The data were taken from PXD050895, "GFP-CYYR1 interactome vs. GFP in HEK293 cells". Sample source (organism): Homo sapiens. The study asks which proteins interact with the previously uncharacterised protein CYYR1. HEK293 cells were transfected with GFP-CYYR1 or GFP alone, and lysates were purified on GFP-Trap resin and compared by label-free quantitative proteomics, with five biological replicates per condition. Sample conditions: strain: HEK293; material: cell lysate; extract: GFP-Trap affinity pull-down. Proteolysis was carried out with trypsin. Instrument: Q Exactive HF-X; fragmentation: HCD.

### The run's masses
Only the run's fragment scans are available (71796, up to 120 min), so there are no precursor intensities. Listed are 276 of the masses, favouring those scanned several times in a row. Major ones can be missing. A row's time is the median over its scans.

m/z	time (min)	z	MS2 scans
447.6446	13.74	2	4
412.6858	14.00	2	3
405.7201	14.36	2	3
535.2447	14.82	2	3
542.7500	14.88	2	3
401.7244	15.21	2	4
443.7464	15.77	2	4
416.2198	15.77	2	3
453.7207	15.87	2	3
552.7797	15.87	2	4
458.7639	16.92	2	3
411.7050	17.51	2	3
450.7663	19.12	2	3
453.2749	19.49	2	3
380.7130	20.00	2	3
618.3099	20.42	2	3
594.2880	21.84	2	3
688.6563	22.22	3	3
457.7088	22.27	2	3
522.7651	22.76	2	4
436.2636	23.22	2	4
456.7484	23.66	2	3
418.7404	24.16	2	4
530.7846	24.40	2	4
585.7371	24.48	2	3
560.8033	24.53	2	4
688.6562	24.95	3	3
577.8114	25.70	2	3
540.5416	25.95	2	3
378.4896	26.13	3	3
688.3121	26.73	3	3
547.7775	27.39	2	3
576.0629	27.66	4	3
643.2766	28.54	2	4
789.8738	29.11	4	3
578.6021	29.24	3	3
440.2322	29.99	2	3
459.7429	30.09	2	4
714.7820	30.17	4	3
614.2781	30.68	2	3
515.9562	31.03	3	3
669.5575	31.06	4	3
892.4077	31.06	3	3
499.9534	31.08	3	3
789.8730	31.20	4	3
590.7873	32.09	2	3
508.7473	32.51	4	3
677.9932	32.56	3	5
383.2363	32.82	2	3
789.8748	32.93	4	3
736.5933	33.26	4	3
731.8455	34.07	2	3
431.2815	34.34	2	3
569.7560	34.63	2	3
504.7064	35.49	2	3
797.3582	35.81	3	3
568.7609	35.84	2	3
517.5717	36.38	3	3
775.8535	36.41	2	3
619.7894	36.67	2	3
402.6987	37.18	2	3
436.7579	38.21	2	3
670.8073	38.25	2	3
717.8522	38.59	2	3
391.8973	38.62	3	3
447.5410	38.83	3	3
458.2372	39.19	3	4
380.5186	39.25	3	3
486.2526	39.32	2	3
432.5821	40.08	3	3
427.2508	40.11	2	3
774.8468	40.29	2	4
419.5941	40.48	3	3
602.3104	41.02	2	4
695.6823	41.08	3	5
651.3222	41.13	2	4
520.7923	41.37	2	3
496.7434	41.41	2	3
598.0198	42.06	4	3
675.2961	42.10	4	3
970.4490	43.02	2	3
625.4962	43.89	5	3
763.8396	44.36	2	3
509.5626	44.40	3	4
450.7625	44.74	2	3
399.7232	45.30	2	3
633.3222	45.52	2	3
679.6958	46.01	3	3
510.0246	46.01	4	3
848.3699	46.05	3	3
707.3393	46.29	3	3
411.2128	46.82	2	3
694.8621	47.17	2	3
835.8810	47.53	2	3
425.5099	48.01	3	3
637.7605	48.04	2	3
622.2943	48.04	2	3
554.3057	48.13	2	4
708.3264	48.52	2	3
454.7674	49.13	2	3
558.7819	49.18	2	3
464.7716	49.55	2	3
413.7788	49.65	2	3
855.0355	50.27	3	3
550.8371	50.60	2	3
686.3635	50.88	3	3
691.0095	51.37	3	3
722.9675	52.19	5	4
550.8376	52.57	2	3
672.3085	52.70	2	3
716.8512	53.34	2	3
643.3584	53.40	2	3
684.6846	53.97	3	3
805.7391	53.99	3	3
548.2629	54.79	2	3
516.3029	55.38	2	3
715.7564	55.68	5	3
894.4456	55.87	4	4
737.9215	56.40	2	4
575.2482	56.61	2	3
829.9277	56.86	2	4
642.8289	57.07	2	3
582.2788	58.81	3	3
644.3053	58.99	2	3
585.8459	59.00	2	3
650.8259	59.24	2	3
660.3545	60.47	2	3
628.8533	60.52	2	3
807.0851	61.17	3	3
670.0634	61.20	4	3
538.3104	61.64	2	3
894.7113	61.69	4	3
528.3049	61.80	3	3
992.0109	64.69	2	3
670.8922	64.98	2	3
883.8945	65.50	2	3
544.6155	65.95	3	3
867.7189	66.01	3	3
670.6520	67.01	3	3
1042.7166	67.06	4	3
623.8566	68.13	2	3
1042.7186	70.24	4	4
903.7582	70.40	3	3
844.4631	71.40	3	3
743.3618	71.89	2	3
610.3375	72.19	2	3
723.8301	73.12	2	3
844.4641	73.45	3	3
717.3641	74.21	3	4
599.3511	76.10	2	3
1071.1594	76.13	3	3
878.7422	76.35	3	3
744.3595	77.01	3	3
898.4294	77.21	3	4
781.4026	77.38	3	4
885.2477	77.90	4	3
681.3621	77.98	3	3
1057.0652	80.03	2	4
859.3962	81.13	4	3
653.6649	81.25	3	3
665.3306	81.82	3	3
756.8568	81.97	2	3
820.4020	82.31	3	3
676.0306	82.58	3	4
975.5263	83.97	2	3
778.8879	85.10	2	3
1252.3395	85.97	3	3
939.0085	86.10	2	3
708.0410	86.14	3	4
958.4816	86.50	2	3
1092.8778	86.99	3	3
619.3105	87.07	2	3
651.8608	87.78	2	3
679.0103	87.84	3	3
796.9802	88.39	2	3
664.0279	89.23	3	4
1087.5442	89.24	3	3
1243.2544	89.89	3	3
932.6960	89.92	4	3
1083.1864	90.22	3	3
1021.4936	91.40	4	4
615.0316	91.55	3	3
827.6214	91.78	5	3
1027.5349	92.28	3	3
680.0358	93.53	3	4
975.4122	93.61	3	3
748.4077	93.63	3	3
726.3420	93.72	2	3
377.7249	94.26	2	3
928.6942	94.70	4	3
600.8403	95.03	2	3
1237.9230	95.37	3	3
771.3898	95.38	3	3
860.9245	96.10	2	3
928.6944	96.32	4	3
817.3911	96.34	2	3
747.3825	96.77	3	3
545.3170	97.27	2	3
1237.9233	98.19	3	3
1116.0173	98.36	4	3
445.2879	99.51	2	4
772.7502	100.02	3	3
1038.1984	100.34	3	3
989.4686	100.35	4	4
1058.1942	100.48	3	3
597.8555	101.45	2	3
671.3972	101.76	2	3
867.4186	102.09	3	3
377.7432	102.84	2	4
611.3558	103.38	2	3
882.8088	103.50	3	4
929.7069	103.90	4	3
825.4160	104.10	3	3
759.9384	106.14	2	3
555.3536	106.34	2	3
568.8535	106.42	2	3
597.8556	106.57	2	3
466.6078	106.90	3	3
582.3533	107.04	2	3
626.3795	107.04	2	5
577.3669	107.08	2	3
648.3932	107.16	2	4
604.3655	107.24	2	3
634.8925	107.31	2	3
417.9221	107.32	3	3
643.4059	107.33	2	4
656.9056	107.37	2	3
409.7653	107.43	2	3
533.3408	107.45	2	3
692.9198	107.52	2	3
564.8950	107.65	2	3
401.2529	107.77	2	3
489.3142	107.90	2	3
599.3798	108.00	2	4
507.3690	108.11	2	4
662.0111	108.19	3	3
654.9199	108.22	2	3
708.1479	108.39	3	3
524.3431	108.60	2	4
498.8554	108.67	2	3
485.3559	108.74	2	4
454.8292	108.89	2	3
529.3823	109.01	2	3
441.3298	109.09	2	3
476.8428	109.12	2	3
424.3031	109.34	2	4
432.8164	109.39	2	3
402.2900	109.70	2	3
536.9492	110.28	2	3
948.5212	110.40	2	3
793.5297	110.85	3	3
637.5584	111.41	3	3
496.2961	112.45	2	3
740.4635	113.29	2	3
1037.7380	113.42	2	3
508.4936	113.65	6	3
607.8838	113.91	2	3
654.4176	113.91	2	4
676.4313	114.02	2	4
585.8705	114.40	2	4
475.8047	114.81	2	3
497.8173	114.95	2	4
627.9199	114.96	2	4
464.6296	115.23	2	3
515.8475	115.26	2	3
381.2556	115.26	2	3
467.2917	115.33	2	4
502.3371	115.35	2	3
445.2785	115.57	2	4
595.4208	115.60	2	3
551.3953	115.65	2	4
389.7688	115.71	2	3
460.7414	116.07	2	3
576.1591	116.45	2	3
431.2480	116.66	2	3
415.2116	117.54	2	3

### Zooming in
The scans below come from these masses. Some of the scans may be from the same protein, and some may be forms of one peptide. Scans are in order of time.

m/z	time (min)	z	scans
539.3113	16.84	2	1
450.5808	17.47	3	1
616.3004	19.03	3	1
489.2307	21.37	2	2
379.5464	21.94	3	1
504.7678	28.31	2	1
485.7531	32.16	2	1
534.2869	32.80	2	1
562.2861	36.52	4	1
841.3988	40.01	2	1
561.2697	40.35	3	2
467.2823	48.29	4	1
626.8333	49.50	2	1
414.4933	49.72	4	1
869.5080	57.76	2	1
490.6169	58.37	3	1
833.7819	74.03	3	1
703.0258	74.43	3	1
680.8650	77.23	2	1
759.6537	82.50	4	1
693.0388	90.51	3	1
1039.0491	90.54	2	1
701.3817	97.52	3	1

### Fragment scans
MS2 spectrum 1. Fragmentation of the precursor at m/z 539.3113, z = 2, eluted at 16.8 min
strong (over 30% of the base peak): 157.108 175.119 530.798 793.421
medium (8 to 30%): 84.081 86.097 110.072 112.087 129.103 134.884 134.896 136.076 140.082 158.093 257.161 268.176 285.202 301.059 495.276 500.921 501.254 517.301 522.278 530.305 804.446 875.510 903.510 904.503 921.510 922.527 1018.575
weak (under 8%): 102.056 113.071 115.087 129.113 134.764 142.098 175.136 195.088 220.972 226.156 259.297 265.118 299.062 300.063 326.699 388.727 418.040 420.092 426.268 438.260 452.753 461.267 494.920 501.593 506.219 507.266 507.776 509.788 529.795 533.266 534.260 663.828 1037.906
Putative peptide: RKPATSYVR
Probability correct: 0.95
Source protein: Large ribosomal subunit protein eL28 (RPL28, P46779)
Ion assignments:
175.119: y1+
530.798: precursor-NH3++
793.421: y7+
157.108: y1-H2O+
921.510: y8+
268.176: b2-NH3+
112.087: imm R-NH3
903.510: b8+
257.161: y2-NH3+
530.305: precursor-H2O++
84.081: imm K-NH3
875.510: a8+
285.202: b2+
904.503: y8-NH3+
804.446: b7+
158.093: y1-NH3+
136.076: imm Y
461.267: y8++
226.156: int KP
129.113: a1+
452.753: y8-NH3++
507.266: y4-NH3+

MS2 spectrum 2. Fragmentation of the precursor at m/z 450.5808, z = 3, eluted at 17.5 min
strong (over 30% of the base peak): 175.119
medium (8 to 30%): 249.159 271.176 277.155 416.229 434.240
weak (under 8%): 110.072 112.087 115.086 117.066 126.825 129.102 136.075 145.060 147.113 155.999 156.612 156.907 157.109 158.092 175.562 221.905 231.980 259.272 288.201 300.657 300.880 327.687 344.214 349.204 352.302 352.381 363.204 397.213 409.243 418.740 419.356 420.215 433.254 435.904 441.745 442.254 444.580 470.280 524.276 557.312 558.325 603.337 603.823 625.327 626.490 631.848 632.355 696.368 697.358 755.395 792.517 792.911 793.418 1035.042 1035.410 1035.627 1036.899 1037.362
Against scan 1, the neutral mass is about 272.11 Da heavier. Recurring here: that scan's y1+ and y7+. Shifted by that mass: that scan's b2+ to 557.312 (b5+ here).
Putative peptide: SGQRKPATSYVR
Probability correct: 0.99
Source protein: Large ribosomal subunit protein eL28 (RPL28, P46779)
Ion assignments:
175.119: y1+
158.092: y1-NH3+
444.580: precursor-H2O+++
625.327: y5+
524.276: y4+
136.075: imm Y
557.312: b5+
112.087: imm R-NH3
793.418: y7+
145.060: b2+
696.368: y6+
327.687: b6++
117.066: a2+
603.337: y10++
470.280: int GQRK
363.204: b7++
632.355: y11++ M+1
157.109: y1-H2O+
397.213: y7++
631.848: y11++

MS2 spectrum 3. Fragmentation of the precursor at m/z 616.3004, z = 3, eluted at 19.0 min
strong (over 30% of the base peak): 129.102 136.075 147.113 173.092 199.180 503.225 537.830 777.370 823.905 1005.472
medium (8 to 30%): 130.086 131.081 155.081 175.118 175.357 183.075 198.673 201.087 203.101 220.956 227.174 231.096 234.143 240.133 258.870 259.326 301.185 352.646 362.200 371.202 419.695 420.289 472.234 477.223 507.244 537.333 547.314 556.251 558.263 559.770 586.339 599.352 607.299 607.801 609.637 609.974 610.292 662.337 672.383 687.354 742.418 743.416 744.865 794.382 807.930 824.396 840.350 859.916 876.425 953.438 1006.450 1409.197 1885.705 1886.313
Putative peptide: EAGTDNRNIVDDGKSQK
Probability correct: 0.99
Source protein: tRNA (adenine(58)-N(1))-methyltransferase non-catalytic subunit TRM6 (TRMT6, Q9UJA5)
Ion assignments:
129.102: y1-H2O+
777.370: y7+
823.905: y15++
173.092: a2+
147.113: y1+
183.075: b2-H2O+
662.337: y6+
876.425: y8+
953.438: b9-H2O+
840.350: b8-H2O+
547.314: y5+
744.865: y13++
130.086: y1-NH3+
610.292: precursor-H2O+++
687.354: y12++
201.087: b2+
362.200: y3+
477.223: b9-H2O++

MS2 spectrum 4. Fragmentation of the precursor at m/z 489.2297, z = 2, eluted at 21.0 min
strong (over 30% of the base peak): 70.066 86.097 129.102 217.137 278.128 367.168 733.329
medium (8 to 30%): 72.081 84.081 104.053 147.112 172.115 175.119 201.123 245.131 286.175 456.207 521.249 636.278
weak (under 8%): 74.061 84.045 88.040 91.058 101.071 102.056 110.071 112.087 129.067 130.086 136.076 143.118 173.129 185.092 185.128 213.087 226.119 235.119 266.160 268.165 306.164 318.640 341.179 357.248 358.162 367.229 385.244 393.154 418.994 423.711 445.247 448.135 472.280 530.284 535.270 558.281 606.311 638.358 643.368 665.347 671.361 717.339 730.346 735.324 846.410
Putative peptide: MLPDKDCR
Probability correct: 0.99
Source protein: Cofilin-1 (CFL1, P23528)
Ion assignments:
217.137: a2+
367.168: y6++
733.329: y6+
278.128: y2+
86.097: imm L/I
70.066: imm P
104.053: imm M
84.081: imm K-NH3
521.249: y4+
245.131: b2+
175.119: y1+
636.278: y5+
456.207: int PDKD
213.087: int PD
423.711: y7++
185.092: int PD-CO
393.154: y3+
358.162: y6-H2O++
846.410: y7+
112.087: imm R-NH3
318.640: y5++
341.179: int PDK
88.040: imm D

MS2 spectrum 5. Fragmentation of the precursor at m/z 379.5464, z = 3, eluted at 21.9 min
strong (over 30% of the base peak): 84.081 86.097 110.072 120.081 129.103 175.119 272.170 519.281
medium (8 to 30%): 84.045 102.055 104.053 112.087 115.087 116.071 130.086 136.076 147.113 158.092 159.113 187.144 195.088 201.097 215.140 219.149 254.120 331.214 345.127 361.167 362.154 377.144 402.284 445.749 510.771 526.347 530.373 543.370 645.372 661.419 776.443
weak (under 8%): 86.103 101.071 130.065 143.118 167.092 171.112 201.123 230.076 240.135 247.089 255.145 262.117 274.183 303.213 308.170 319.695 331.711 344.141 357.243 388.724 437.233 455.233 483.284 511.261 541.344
Putative peptide: VFNDMKVRK
Probability correct: 0.99
Source protein: Cofilin-1 (CFL1, P23528) (or a close relative)
Ion assignments:
120.081: imm F
519.281: y8++
129.103: y1-H2O+
84.081: imm K-NH3
445.749: y7++
147.113: y1+
112.087: imm R-NH3
104.053: imm M
331.214: y5++
219.149: a2+
510.771: y8-NH3++
402.284: y3+
661.419: y5+
776.443: y6+
377.144: int FND
530.373: y4+
130.086: y1-NH3+
388.724: y6++
437.233: y7-NH3++
303.213: y2+

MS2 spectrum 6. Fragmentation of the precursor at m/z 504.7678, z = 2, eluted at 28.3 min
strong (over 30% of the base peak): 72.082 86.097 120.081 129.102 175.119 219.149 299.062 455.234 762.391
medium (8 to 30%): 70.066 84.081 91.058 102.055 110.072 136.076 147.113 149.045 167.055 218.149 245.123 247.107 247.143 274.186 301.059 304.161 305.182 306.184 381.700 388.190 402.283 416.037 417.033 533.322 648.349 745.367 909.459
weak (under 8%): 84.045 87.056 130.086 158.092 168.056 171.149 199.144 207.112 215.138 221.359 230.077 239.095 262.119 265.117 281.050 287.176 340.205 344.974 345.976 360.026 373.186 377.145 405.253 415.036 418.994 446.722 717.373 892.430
Against scan 5, this peptide measures about 128.10 Da lighter. Shifted by that mass: scan 5's y2+ to 175.119 (y1+ here), y3+ to 274.186 (y2+ here), y4+ to 402.283 (y3+ here), y5+ to 533.322 (y4+ here), y6+ to 648.349 (y5+ here).
Putative peptide: VFNDMKVR
Probability correct: 0.99
Source protein: Cofilin-1 (CFL1, P23528) (or a close relative)
Ion assignments:
120.081: imm F
219.149: a2+
72.082: imm V
762.391: y6+
175.119: y1+
455.234: y7++
247.143: b2+
533.322: y4+
648.349: y5+
381.700: y6++
909.459: y7+
745.367: y6-NH3+
84.081: imm K-NH3
402.283: y3+
274.186: y2+
262.119: int FN
446.722: y7-NH3++
87.056: imm N
892.430: y7-NH3+
158.092: y1-NH3+
377.145: int FND
373.186: y6-NH3++
230.077: int ND

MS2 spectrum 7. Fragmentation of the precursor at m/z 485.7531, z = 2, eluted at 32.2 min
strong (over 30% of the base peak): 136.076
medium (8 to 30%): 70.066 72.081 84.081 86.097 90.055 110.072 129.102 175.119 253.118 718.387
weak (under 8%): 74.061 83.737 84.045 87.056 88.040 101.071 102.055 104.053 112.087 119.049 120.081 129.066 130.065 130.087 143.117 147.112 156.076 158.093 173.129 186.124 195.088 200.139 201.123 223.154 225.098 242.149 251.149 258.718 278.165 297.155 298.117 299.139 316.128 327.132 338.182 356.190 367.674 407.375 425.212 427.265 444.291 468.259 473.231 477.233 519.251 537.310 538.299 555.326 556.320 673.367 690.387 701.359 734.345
Putative peptide: KANLQYYA
Probability correct: 0.99
Source protein: 26S proteasome regulatory subunit 6A (PSMC3, P17980)
Ion assignments:
136.076: imm Y
84.081: imm K-NH3
86.097: imm L/I
90.055: y1+
718.387: b6+
253.118: y2+
84.045: imm Q-NH3
555.326: b5+
101.071: imm Q
538.299: b5-NH3+
701.359: b6-NH3+
299.139: int YY-CO
278.165: b5++
427.265: b4+
87.056: imm N
477.233: precursor-NH3++
356.190: int NLQ
242.149: int LQ
200.139: b2+
537.310: b5-H2O+
327.132: int YY
297.155: b3-NH3+

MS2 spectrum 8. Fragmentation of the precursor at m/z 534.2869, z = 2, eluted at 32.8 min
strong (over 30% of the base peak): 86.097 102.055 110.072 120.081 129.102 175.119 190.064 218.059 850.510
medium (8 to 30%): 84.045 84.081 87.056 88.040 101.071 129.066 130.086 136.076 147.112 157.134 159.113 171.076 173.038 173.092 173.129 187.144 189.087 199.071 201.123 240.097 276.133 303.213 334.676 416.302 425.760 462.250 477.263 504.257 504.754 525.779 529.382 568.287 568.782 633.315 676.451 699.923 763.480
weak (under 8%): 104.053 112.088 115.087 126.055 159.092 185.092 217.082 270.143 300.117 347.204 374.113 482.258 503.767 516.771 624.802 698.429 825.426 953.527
Putative peptide: NCSSFLIKR
Probability correct: 0.99
Source protein: Large ribosomal subunit protein eL28 (RPL28, P46779)
Ion assignments:
86.097: imm L/I
175.119: y1+
190.064: a2+
218.059: b2+
850.510: y7+
120.081: imm F
87.056: a1+
763.480: y6+
84.081: imm K-NH3
425.760: y7++
676.451: y5+
529.382: y4+
303.213: y2+
477.263: y8++
416.302: y3+
525.779: precursor-NH3++
112.088: imm R-NH3
374.113: b4-H2O+
953.527: y8+

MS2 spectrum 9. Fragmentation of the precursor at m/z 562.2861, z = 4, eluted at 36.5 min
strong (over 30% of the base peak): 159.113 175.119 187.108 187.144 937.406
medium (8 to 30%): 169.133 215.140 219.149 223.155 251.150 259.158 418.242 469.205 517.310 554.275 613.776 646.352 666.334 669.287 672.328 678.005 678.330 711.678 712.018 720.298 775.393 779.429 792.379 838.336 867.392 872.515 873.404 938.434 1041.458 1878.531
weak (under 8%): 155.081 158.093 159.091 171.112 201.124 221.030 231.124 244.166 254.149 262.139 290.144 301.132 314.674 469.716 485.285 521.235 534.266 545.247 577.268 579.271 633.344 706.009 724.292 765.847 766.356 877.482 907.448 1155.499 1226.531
Putative peptide: LTGIKHELQANCYEEVKDR
Probability correct: 0.99
Source protein: Cofilin-1 (CFL1, P23528)
Ion assignments:
175.119: y1+
187.144: a2+
646.352: y5+
775.393: y6+
215.140: b2+
418.242: y3+
712.018: y18+++ M+1
678.005: y17+++
613.776: y10++
517.310: y4+
711.678: y18+++
669.287: y11-NH3++
1041.458: y8+
867.392: y14++
259.158: y4++
779.429: b7+
792.379: b14-NH3++
1226.531: y10+
314.674: y5-H2O++
290.144: y2+
1155.499: y9+
521.235: y8++
254.149: b3-H2O+
534.266: b14+++
158.093: y1-NH3+
577.268: b15+++
244.166: a3+

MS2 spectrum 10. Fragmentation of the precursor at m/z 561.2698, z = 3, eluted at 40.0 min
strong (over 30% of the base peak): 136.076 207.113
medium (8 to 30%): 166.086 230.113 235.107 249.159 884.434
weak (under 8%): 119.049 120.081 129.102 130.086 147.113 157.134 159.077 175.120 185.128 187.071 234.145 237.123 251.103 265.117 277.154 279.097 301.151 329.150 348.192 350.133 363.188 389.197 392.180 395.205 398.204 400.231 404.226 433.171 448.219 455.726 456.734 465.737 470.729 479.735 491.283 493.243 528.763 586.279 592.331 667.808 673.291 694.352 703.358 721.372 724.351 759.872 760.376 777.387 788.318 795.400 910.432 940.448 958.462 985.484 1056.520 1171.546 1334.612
Putative peptide: YALYDATYETKESK
Probability correct: 0.99
Source protein: Cofilin-1 (CFL1, P23528) (or a close relative)
Ion assignments:
136.076: imm Y
207.113: a2+
235.107: b2+
249.159: int LY-CO
884.434: y7+
279.097: int YD
129.102: y1-H2O+
1171.546: y10+
985.484: y8+
667.808: y11++
234.145: y2+
721.372: y6+
157.134: int AL-CO
592.331: y5+
586.279: y10++
147.113: y1+
1056.520: y9+
724.351: y12++
237.123: int TY-CO
392.180: int LYD
528.763: y9++
251.103: int YD-CO
350.133: int YDA
185.128: int AL
277.154: int LY
265.117: int TY
130.086: y1-NH3+
348.192: b3+
491.283: y4+
363.188: y3+
1334.612: y11+
493.243: y8++
760.376: y13++ M+1
187.071: int DA
703.358: y6-H2O+
159.077: int DA-CO
759.872: y13++

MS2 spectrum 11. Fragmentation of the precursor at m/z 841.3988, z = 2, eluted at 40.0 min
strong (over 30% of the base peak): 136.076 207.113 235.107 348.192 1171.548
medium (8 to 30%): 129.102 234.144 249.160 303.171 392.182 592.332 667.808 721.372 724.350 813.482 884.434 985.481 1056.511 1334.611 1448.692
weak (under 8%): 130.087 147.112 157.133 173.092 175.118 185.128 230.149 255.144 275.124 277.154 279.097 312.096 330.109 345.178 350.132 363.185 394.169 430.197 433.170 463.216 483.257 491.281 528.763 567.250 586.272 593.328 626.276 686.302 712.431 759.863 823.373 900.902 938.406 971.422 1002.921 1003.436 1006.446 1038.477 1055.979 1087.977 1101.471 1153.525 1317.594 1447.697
Same neutral mass as scan 10, at another charge and at about the same time. Shared peaks include scan 10's y9+, y9++, y10+, y10++, y11+, y11++, y12++ and y13++.
Putative peptide: YALYDATYETKESK
Probability correct: 0.99
Source protein: Cofilin-1 (CFL1, P23528) (or a close relative)
Ion assignments:
235.107: b2+
136.076: imm Y
207.113: a2+
348.192: b3+
1171.548: y10+
1334.611: y11+
1056.511: y9+
985.481: y8+
249.160: int LY-CO
884.434: y7+
234.144: y2+
592.332: y5+
724.350: y12++
129.102: y1-H2O+
392.182: int LYD
667.808: y11++
721.372: y6+
1448.692: y12+ M+1
1447.697: y12+
491.281: y4+
147.112: y1+
277.154: int LY
363.185: y3+
345.178: y3-H2O+
759.863: y13++
350.132: int YDA
173.092: int AT
230.149: int TK
279.097: int YD
157.133: int AL-CO
463.216: int ALYD
1153.525: y10-H2O+
626.276: b5+
185.128: int AL
1317.594: y11-NH3+
130.087: y1-NH3+
586.272: y10++
528.763: y9++

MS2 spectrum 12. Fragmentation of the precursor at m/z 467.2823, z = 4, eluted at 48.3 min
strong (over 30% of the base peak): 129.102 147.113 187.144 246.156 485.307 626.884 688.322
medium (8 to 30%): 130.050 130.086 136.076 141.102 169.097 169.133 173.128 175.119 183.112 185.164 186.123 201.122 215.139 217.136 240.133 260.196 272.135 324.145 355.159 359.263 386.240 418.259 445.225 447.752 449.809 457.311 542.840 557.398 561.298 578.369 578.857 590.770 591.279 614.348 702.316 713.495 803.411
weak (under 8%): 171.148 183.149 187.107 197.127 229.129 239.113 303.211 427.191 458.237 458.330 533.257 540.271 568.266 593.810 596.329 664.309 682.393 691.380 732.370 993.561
Putative peptide: KTVGVEPAADGKGVVVVIK
Probability correct: 0.99
Source protein: Large ribosomal subunit protein eL28 (RPL28, P46779)
Ion assignments:
129.102: y1-H2O+
485.307: b5+
626.884: y13++
147.113: y1+
386.240: b4+
418.259: y13+++
130.086: y1-NH3+
614.348: b6+
260.196: y2+
542.840: y11++
713.495: y7+
449.809: y9++
359.263: y3+
457.311: a5+
355.159: int PAAD
557.398: y5+
240.133: int PAA
682.393: y14-H2O++
458.330: y4+

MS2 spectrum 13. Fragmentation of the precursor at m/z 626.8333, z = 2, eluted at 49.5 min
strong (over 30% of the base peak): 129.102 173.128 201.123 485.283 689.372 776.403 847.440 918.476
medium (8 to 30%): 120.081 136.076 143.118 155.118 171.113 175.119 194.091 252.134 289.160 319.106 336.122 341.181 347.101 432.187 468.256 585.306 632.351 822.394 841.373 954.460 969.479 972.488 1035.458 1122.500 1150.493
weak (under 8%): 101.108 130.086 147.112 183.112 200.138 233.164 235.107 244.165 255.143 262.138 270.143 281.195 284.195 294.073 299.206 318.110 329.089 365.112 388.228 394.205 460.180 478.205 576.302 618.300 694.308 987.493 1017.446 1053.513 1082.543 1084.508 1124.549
Putative peptide: KAVLFCLSEDK
Probability correct: 0.90
Source protein: Cofilin-1 (CFL1, P23528)
Ion assignments:
129.102: y1-H2O+
120.081: imm F
841.373: y7+
954.460: y8+
1053.513: y9+
147.112: y1+
262.138: y2+
1124.549: y10+
183.112: b2-NH3+
200.138: b2+
694.308: y6+
130.086: y1-NH3+
478.205: y4+
101.108: a1+
299.206: b3+
281.195: b3-H2O+
388.228: b7++

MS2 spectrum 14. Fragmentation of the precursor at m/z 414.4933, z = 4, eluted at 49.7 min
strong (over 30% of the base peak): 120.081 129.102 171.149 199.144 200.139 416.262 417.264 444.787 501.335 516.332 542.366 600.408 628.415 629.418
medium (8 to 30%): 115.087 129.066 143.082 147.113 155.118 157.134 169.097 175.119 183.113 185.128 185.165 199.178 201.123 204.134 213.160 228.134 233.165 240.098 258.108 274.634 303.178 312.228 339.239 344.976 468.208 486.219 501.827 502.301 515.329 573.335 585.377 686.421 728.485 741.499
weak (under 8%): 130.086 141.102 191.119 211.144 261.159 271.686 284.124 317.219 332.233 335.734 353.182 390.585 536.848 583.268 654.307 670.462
Putative peptide: EQIDPALFAKPLKGK
Probability correct: 0.99
Source protein: Splicing regulator SDE2 (SDE2, Q6IQ49)
Ion assignments:
129.102: y1-H2O+
120.081: imm F
542.366: y5+
444.787: y8++
240.098: b2-H2O+
468.208: b4-H2O+
204.134: y2+
741.499: y7+
147.113: y1+
258.108: b2+
486.219: b4+
339.239: int KPL
585.377: y11++
271.686: y5++
583.268: b5+
670.462: y6+
130.086: y1-NH3+
536.848: y10++
332.233: y3+
390.585: y11+++
335.734: y6++
654.307: b6+
353.182: b3-H2O+
284.124: int DPA
Probable co-eluting peptide: VVLVLAGR, 2+, precursor 413.78. Ions: y1+ 175.119, b2+ 199.144, y3+ 303.178, b3+ 312.228, y4+ 416.262, y5+ 515.329, y6+ 628.415

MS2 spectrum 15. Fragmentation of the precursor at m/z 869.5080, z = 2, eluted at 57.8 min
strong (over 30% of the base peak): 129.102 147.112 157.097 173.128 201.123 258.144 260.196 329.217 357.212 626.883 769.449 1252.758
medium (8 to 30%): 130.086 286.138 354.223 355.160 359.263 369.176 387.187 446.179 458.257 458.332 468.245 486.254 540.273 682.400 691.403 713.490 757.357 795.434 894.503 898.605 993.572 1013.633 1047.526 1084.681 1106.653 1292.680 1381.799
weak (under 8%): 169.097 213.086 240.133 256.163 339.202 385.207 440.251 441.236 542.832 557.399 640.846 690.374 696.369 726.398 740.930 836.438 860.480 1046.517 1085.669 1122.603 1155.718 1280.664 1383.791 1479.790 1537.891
Compared with scan 12, this peptide measures about 128.10 Da lighter. Recurring here: scan 12's y1+, y2+, y3+, y4+, y5+, y7+ and y13++. Shifted by that mass: that scan's b4+ to 258.144 (b3+ here), b5+ to 357.212 (b4+ here), b6+ to 486.254 (b5+ here).
Putative peptide: TVGVEPAADGKGVVVVIK
Probability correct: 0.99
Source protein: Large ribosomal subunit protein eL28 (RPL28, P46779)
Ion assignments:
1252.758: y13+
626.883: y13++
258.144: b3+
173.128: a2+
201.123: b2+
129.102: y1-H2O+
329.217: a4+
260.196: y2+
147.112: y1+
357.212: b4+
769.449: y16++
157.097: int VG
486.254: b5+
468.245: b5-H2O+
682.400: y14-H2O++
1381.799: y14+
691.403: y14++
359.263: y3+
286.138: int GVE
898.605: y9+
369.176: int EPAA
458.257: a5+
1013.633: y10+
713.490: y7+
130.086: y1-NH3+
458.332: y4+
355.160: int PAAD
540.273: int PAADGK
240.133: b3-H2O+
557.399: y5+
1537.891: y16+
339.202: b4-H2O+
256.163: int VGV
640.846: b14++
169.097: int PA
690.374: b15++
385.207: int VGVE

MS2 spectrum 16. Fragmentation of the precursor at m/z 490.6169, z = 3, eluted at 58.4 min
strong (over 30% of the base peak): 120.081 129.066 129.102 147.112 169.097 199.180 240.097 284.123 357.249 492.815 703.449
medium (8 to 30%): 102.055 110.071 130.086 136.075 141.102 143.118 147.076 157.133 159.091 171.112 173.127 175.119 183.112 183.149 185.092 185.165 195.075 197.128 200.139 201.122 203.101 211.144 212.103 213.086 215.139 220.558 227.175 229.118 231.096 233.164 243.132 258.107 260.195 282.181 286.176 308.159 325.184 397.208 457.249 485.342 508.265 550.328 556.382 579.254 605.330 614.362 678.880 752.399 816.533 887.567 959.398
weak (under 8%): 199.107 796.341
Against scan 14, the neutral mass is about 185.12 Da lighter. Shared peaks include that scan's b2+ and y1+. Moved by the same mass, divided by the ion's charge: scan 14's y5+ to 357.249 (y3+ here), y6+ to 485.342 (y4+ here), y7+ to 556.382 (y5+ here), y11++ to 492.815 (y9++ here).
Putative peptide: EQIDPALFAKPLK
Probability correct: 0.99
Source protein: Splicing regulator SDE2 (SDE2, Q6IQ49)
Ion assignments:
492.815: y9++
120.081: imm F
240.097: b2-H2O+
129.102: y1-H2O+
357.249: y3+
703.449: y6+
147.112: y1+
284.123: int DPA
816.533: y7+
102.055: a1+
130.086: y1-NH3+
556.382: y5+
550.328: y10++
397.208: int IDPA
887.567: y8+
258.107: b2+
282.181: int PAL
485.342: y4+
260.195: y2+

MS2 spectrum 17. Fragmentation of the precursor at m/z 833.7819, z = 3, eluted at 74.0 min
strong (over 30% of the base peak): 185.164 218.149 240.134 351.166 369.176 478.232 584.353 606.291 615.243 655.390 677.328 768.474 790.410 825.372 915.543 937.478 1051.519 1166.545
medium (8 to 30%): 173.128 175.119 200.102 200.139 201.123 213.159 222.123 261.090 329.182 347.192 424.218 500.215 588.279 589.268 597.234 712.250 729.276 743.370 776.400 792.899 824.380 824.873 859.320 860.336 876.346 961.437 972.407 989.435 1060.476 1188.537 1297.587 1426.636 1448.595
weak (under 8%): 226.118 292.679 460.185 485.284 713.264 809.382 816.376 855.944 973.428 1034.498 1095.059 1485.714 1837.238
Putative peptide: VLVNLNHPPEEENVFLAPQLAR
Probability correct: 0.90
Source protein: Helicase ARIP4 (RAD54L2, Q9Y4B4)
Ion assignments:
915.543: y8+
584.353: y5+
655.390: y6+
768.474: y7+
185.164: a2+
213.159: b2+
175.119: y1+
743.370: b13++
792.899: b14++
292.679: y5++
1485.714: b13+

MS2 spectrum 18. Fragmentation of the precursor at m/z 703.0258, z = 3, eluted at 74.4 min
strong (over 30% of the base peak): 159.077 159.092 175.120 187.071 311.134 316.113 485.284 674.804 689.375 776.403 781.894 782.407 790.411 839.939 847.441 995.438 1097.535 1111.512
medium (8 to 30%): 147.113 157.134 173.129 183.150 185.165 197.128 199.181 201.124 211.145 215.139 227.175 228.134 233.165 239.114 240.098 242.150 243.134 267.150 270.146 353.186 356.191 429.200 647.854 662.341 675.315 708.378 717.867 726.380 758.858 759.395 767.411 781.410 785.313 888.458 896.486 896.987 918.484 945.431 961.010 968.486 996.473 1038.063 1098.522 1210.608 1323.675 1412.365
Putative peptide: GEEIVQQLIENSTTFRDK
Probability correct: 0.99
Source protein: tRNA (adenine(58)-N(1))-methyltransferase non-catalytic subunit TRM6 (TRMT6, Q9UJA5)
Ion assignments:
187.071: b2+
316.113: b3+
839.939: y14++
159.077: a2+
781.894: y13-NH3++
1097.535: y9+
790.411: y13++
726.380: y12++
1210.608: y10+
896.987: y15++ M+1
968.486: y8+
717.867: y12-NH3++
147.113: y1+
662.341: y11++
429.200: b4+
781.410: y13-H2O++
896.486: y15++
356.191: int VQQ
1323.675: y11+
961.010: y16++
767.411: y6+

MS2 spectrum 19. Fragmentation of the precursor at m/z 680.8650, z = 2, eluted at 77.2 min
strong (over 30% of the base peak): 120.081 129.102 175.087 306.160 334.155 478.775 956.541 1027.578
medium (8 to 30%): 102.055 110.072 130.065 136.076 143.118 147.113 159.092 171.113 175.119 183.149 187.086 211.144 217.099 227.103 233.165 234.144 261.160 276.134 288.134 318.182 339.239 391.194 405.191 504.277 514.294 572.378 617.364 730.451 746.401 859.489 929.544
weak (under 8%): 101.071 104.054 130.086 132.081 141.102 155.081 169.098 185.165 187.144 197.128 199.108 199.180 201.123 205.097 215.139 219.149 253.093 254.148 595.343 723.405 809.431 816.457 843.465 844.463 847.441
Putative peptide: FWAPESAPLKSK
Probability correct: 0.99
Source protein: Cofilin-1 (CFL1, P23528) (or a close relative)
Ion assignments:
120.081: imm F
334.155: b2+
956.541: y9+
129.102: y1-H2O+
306.160: a2+
478.775: y9++
1027.578: y10+
572.378: y5+
514.294: y10++
339.239: int PLK
405.191: b3+
102.055: imm E
730.451: y7+
159.092: imm W
147.113: y1+
859.489: y8+
227.103: int PE
234.144: y2+
183.149: int PL-CO
211.144: int PL
169.098: int AP
141.102: int AP-CO
199.108: int PE-CO
130.086: y1-NH3+

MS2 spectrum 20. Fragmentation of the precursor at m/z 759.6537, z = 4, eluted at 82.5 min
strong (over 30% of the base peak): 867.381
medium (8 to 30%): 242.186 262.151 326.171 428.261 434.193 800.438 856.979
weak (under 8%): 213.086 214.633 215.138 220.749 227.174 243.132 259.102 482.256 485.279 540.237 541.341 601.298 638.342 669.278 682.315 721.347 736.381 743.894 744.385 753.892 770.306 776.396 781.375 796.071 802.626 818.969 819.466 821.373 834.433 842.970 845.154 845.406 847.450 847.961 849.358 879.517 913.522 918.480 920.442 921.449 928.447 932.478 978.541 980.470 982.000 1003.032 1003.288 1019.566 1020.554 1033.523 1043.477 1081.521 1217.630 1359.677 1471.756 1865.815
Putative peptide: LKPGDLVGVNKDSYLILETLPTEYDSR
Probability correct: 0.90
Source protein: 26S proteasome regulatory subunit 6A (PSMC3, P17980)
Ion assignments:
867.381: y7+
856.979: b16++
262.151: y2+
800.438: b15++
434.193: y7++
242.186: b2+
1019.566: b19-H2O++
913.522: b17++
743.894: b14++
1081.521: y9+
243.132: int LE
980.470: y8+
669.278: y5+
540.237: y4+
215.138: int TL
227.174: int LI
879.517: b9+
482.256: int PGDLV

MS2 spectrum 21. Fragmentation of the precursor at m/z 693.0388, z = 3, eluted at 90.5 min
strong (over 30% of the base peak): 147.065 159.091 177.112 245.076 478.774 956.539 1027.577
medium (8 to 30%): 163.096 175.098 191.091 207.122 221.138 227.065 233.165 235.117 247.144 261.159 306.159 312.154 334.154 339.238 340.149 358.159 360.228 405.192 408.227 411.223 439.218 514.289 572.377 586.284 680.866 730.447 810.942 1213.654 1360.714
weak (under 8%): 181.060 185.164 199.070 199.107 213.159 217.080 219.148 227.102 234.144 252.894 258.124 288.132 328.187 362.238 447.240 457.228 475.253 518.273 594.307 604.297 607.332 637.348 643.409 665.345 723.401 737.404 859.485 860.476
Compared with scan 19, the neutral mass is about 716.38 Da heavier. Recurring here: scan 19's y2+, y5+, y7+, y8+, y9+, y9++, y10+ and y10++.
Putative peptide: EDLVFIFWAPESAPLKSK
Probability correct: 0.99
Source protein: Cofilin-1 (CFL1, P23528) (or a close relative)
Ion assignments:
956.539: y9+
245.076: b2+
478.774: y9++
159.091: imm W
1027.577: y10+
261.159: int FI
358.159: b3+
572.377: y5+
439.218: b4-H2O+
233.165: int FI-CO
334.154: int FW
340.149: b3-H2O+
1213.654: y11+
405.192: int FWA
730.447: y7+
227.065: b2-H2O+
408.227: int FIF
360.228: int LVF
680.866: y12++
1360.714: y12+
306.159: int FW-CO
247.144: int VF
514.289: y10++
339.238: int PLK
810.942: y14++
586.284: b5-H2O+
234.144: y2+
737.404: y13++
447.240: int IFW
227.102: int PE
594.307: int FIFW
185.164: int LV-CO
518.273: int IFWA
258.124: int WA
859.485: y8+
643.409: y6+
457.228: b4+
607.332: y11++
362.238: y3+
199.107: int PE-CO
860.476: y15++
213.159: int LV
217.080: a2+
475.253: int DLVF
219.148: int VF-CO
328.187: int DLV
604.297: b5+

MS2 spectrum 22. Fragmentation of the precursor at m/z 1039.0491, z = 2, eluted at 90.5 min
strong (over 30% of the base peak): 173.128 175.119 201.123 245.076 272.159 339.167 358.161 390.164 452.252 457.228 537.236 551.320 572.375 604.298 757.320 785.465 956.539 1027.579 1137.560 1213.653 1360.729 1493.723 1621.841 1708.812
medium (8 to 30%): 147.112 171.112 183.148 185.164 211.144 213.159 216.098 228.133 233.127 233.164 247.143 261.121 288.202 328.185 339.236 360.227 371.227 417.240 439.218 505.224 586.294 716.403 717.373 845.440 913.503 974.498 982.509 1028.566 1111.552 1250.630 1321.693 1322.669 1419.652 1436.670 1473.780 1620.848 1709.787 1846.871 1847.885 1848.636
The same neutral mass as scan 21, at another charge and at about the same time. The peaks in common include that scan's b3+, b4+, b5+, y5+, y9+, y10+, y11+ and y12+.
Putative peptide: EDLVFIFWAPESAPLKSK
Probability correct: 0.99
Source protein: Cofilin-1 (CFL1, P23528) (or a close relative)
Ion assignments:
956.539: y9+
358.161: b3+
1360.729: y12+
1027.579: y10+
572.375: y5+
457.228: b4+
1213.653: y11+
604.298: b5+
245.076: b2+
1621.841: y14+ M+1
1620.848: y14+
339.236: int PLK
586.294: b5-H2O+
717.373: b6+
147.112: y1+
439.218: b4-H2O+
360.227: int LVF
328.185: int DLV
Probable co-eluting peptide: TNGKEPELLEPIPYEFMA, 2+, precursor 1039.51. Ions: b2+ 216.098, y6+ 757.320, b10+ 1111.552, b12+ 1321.693, y11+ 1322.669

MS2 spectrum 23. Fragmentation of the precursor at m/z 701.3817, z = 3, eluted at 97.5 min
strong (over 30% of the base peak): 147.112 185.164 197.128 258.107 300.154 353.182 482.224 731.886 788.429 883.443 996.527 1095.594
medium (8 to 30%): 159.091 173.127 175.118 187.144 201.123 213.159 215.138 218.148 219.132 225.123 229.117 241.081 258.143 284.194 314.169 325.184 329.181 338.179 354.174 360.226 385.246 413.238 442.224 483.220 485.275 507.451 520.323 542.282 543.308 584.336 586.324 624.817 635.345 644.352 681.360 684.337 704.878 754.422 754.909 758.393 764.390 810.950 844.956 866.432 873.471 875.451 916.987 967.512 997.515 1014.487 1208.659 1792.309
Putative peptide: [Gln->pyro-Glu]-QIQELVEAIVLPMNHKEK
Probability correct: 0.99
Source protein: 26S proteasome regulatory subunit 6A (PSMC3, P17980)
Ion assignments:
883.443: y7+
353.182: b3+
482.224: b4+
197.128: a2+
996.527: y8+
1095.594: y9+
147.112: y1+
300.154: int VEA
413.238: int LVEA
225.123: b2+
754.422: y13++
325.184: a3+
442.224: y7++
314.169: int EAI
704.878: y12++
284.194: int AIV
258.143: y2-H2O+

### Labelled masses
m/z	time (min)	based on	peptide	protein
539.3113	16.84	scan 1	RKPATSYVR	RPL28
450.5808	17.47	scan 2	SGQRKPATSYVR	RPL28
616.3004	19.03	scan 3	EAGTDNRNIVDDGKSQK	TRMT6
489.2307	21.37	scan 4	MLPDKDCR	CFL1
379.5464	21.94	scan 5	VFNDMKVRK	CFL1 (or a close relative)
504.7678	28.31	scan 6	VFNDMKVR	CFL1 (or a close relative)
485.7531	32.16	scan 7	KANLQYYA	PSMC3
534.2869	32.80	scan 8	NCSSFLIKR	RPL28
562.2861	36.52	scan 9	LTGIKHELQANCYEEVKDR	CFL1
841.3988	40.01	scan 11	YALYDATYETKESK	CFL1 (or a close relative)
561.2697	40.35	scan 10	YALYDATYETKESK	CFL1 (or a close relative)
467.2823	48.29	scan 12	KTVGVEPAADGKGVVVVIK	RPL28
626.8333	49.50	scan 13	KAVLFCLSEDK	CFL1
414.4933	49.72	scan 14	EQIDPALFAKPLKGK	SDE2
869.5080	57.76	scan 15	TVGVEPAADGKGVVVVIK	RPL28
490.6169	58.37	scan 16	EQIDPALFAKPLK	SDE2
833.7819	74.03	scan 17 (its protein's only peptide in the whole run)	VLVNLNHPPEEENVFLAPQLAR	RAD54L2 (rests on one peptide)
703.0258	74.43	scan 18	GEEIVQQLIENSTTFRDK	TRMT6
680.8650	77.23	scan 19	FWAPESAPLKSK	CFL1 (or a close relative)
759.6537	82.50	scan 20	LKPGDLVGVNKDSYLILETLPTEYDSR	PSMC3
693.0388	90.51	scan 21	EDLVFIFWAPESAPLKSK	CFL1 (or a close relative)
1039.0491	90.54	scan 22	EDLVFIFWAPESAPLKSK	CFL1 (or a close relative)
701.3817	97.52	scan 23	[Gln->pyro-Glu]-QIQELVEAIVLPMNHKEK	PSMC3

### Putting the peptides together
- Scans 1, 2, 8, 12 and 15: 5 peptides of Large ribosomal subunit protein eL28 (RPL28, P46779). These scans cover residues 12-20, 47-65 and 68-79 of its 137 residues.
- Scans 3 and 18: 2 peptides of tRNA (adenine(58)-N(1))-methyltransferase non-catalytic subunit TRM6 (TRMT6, Q9UJA5). These scans cover residues 89-105 and 121-138 of its 497 residues.
- Scans 4, 5, 6, 9, 10, 11, 13, 19, 21 and 22: 8 peptides of Cofilin-1 (CFL1, P23528). These scans cover residues 14-22, 34-44, 74-95, 97-114 and 128-146 of its 166 residues. 5 of the peptides could also come from a close relative.
- Scans 7, 20 and 23: 3 peptides of 26S proteasome regulatory subunit 6A (PSMC3, P17980). These scans cover residues 145-171, 194-211 and 432-439 of its 439 residues.
- Scans 14 and 16: 2 peptides of Splicing regulator SDE2 (SDE2, Q6IQ49). These scans cover residues 435-449 of its 451 residues.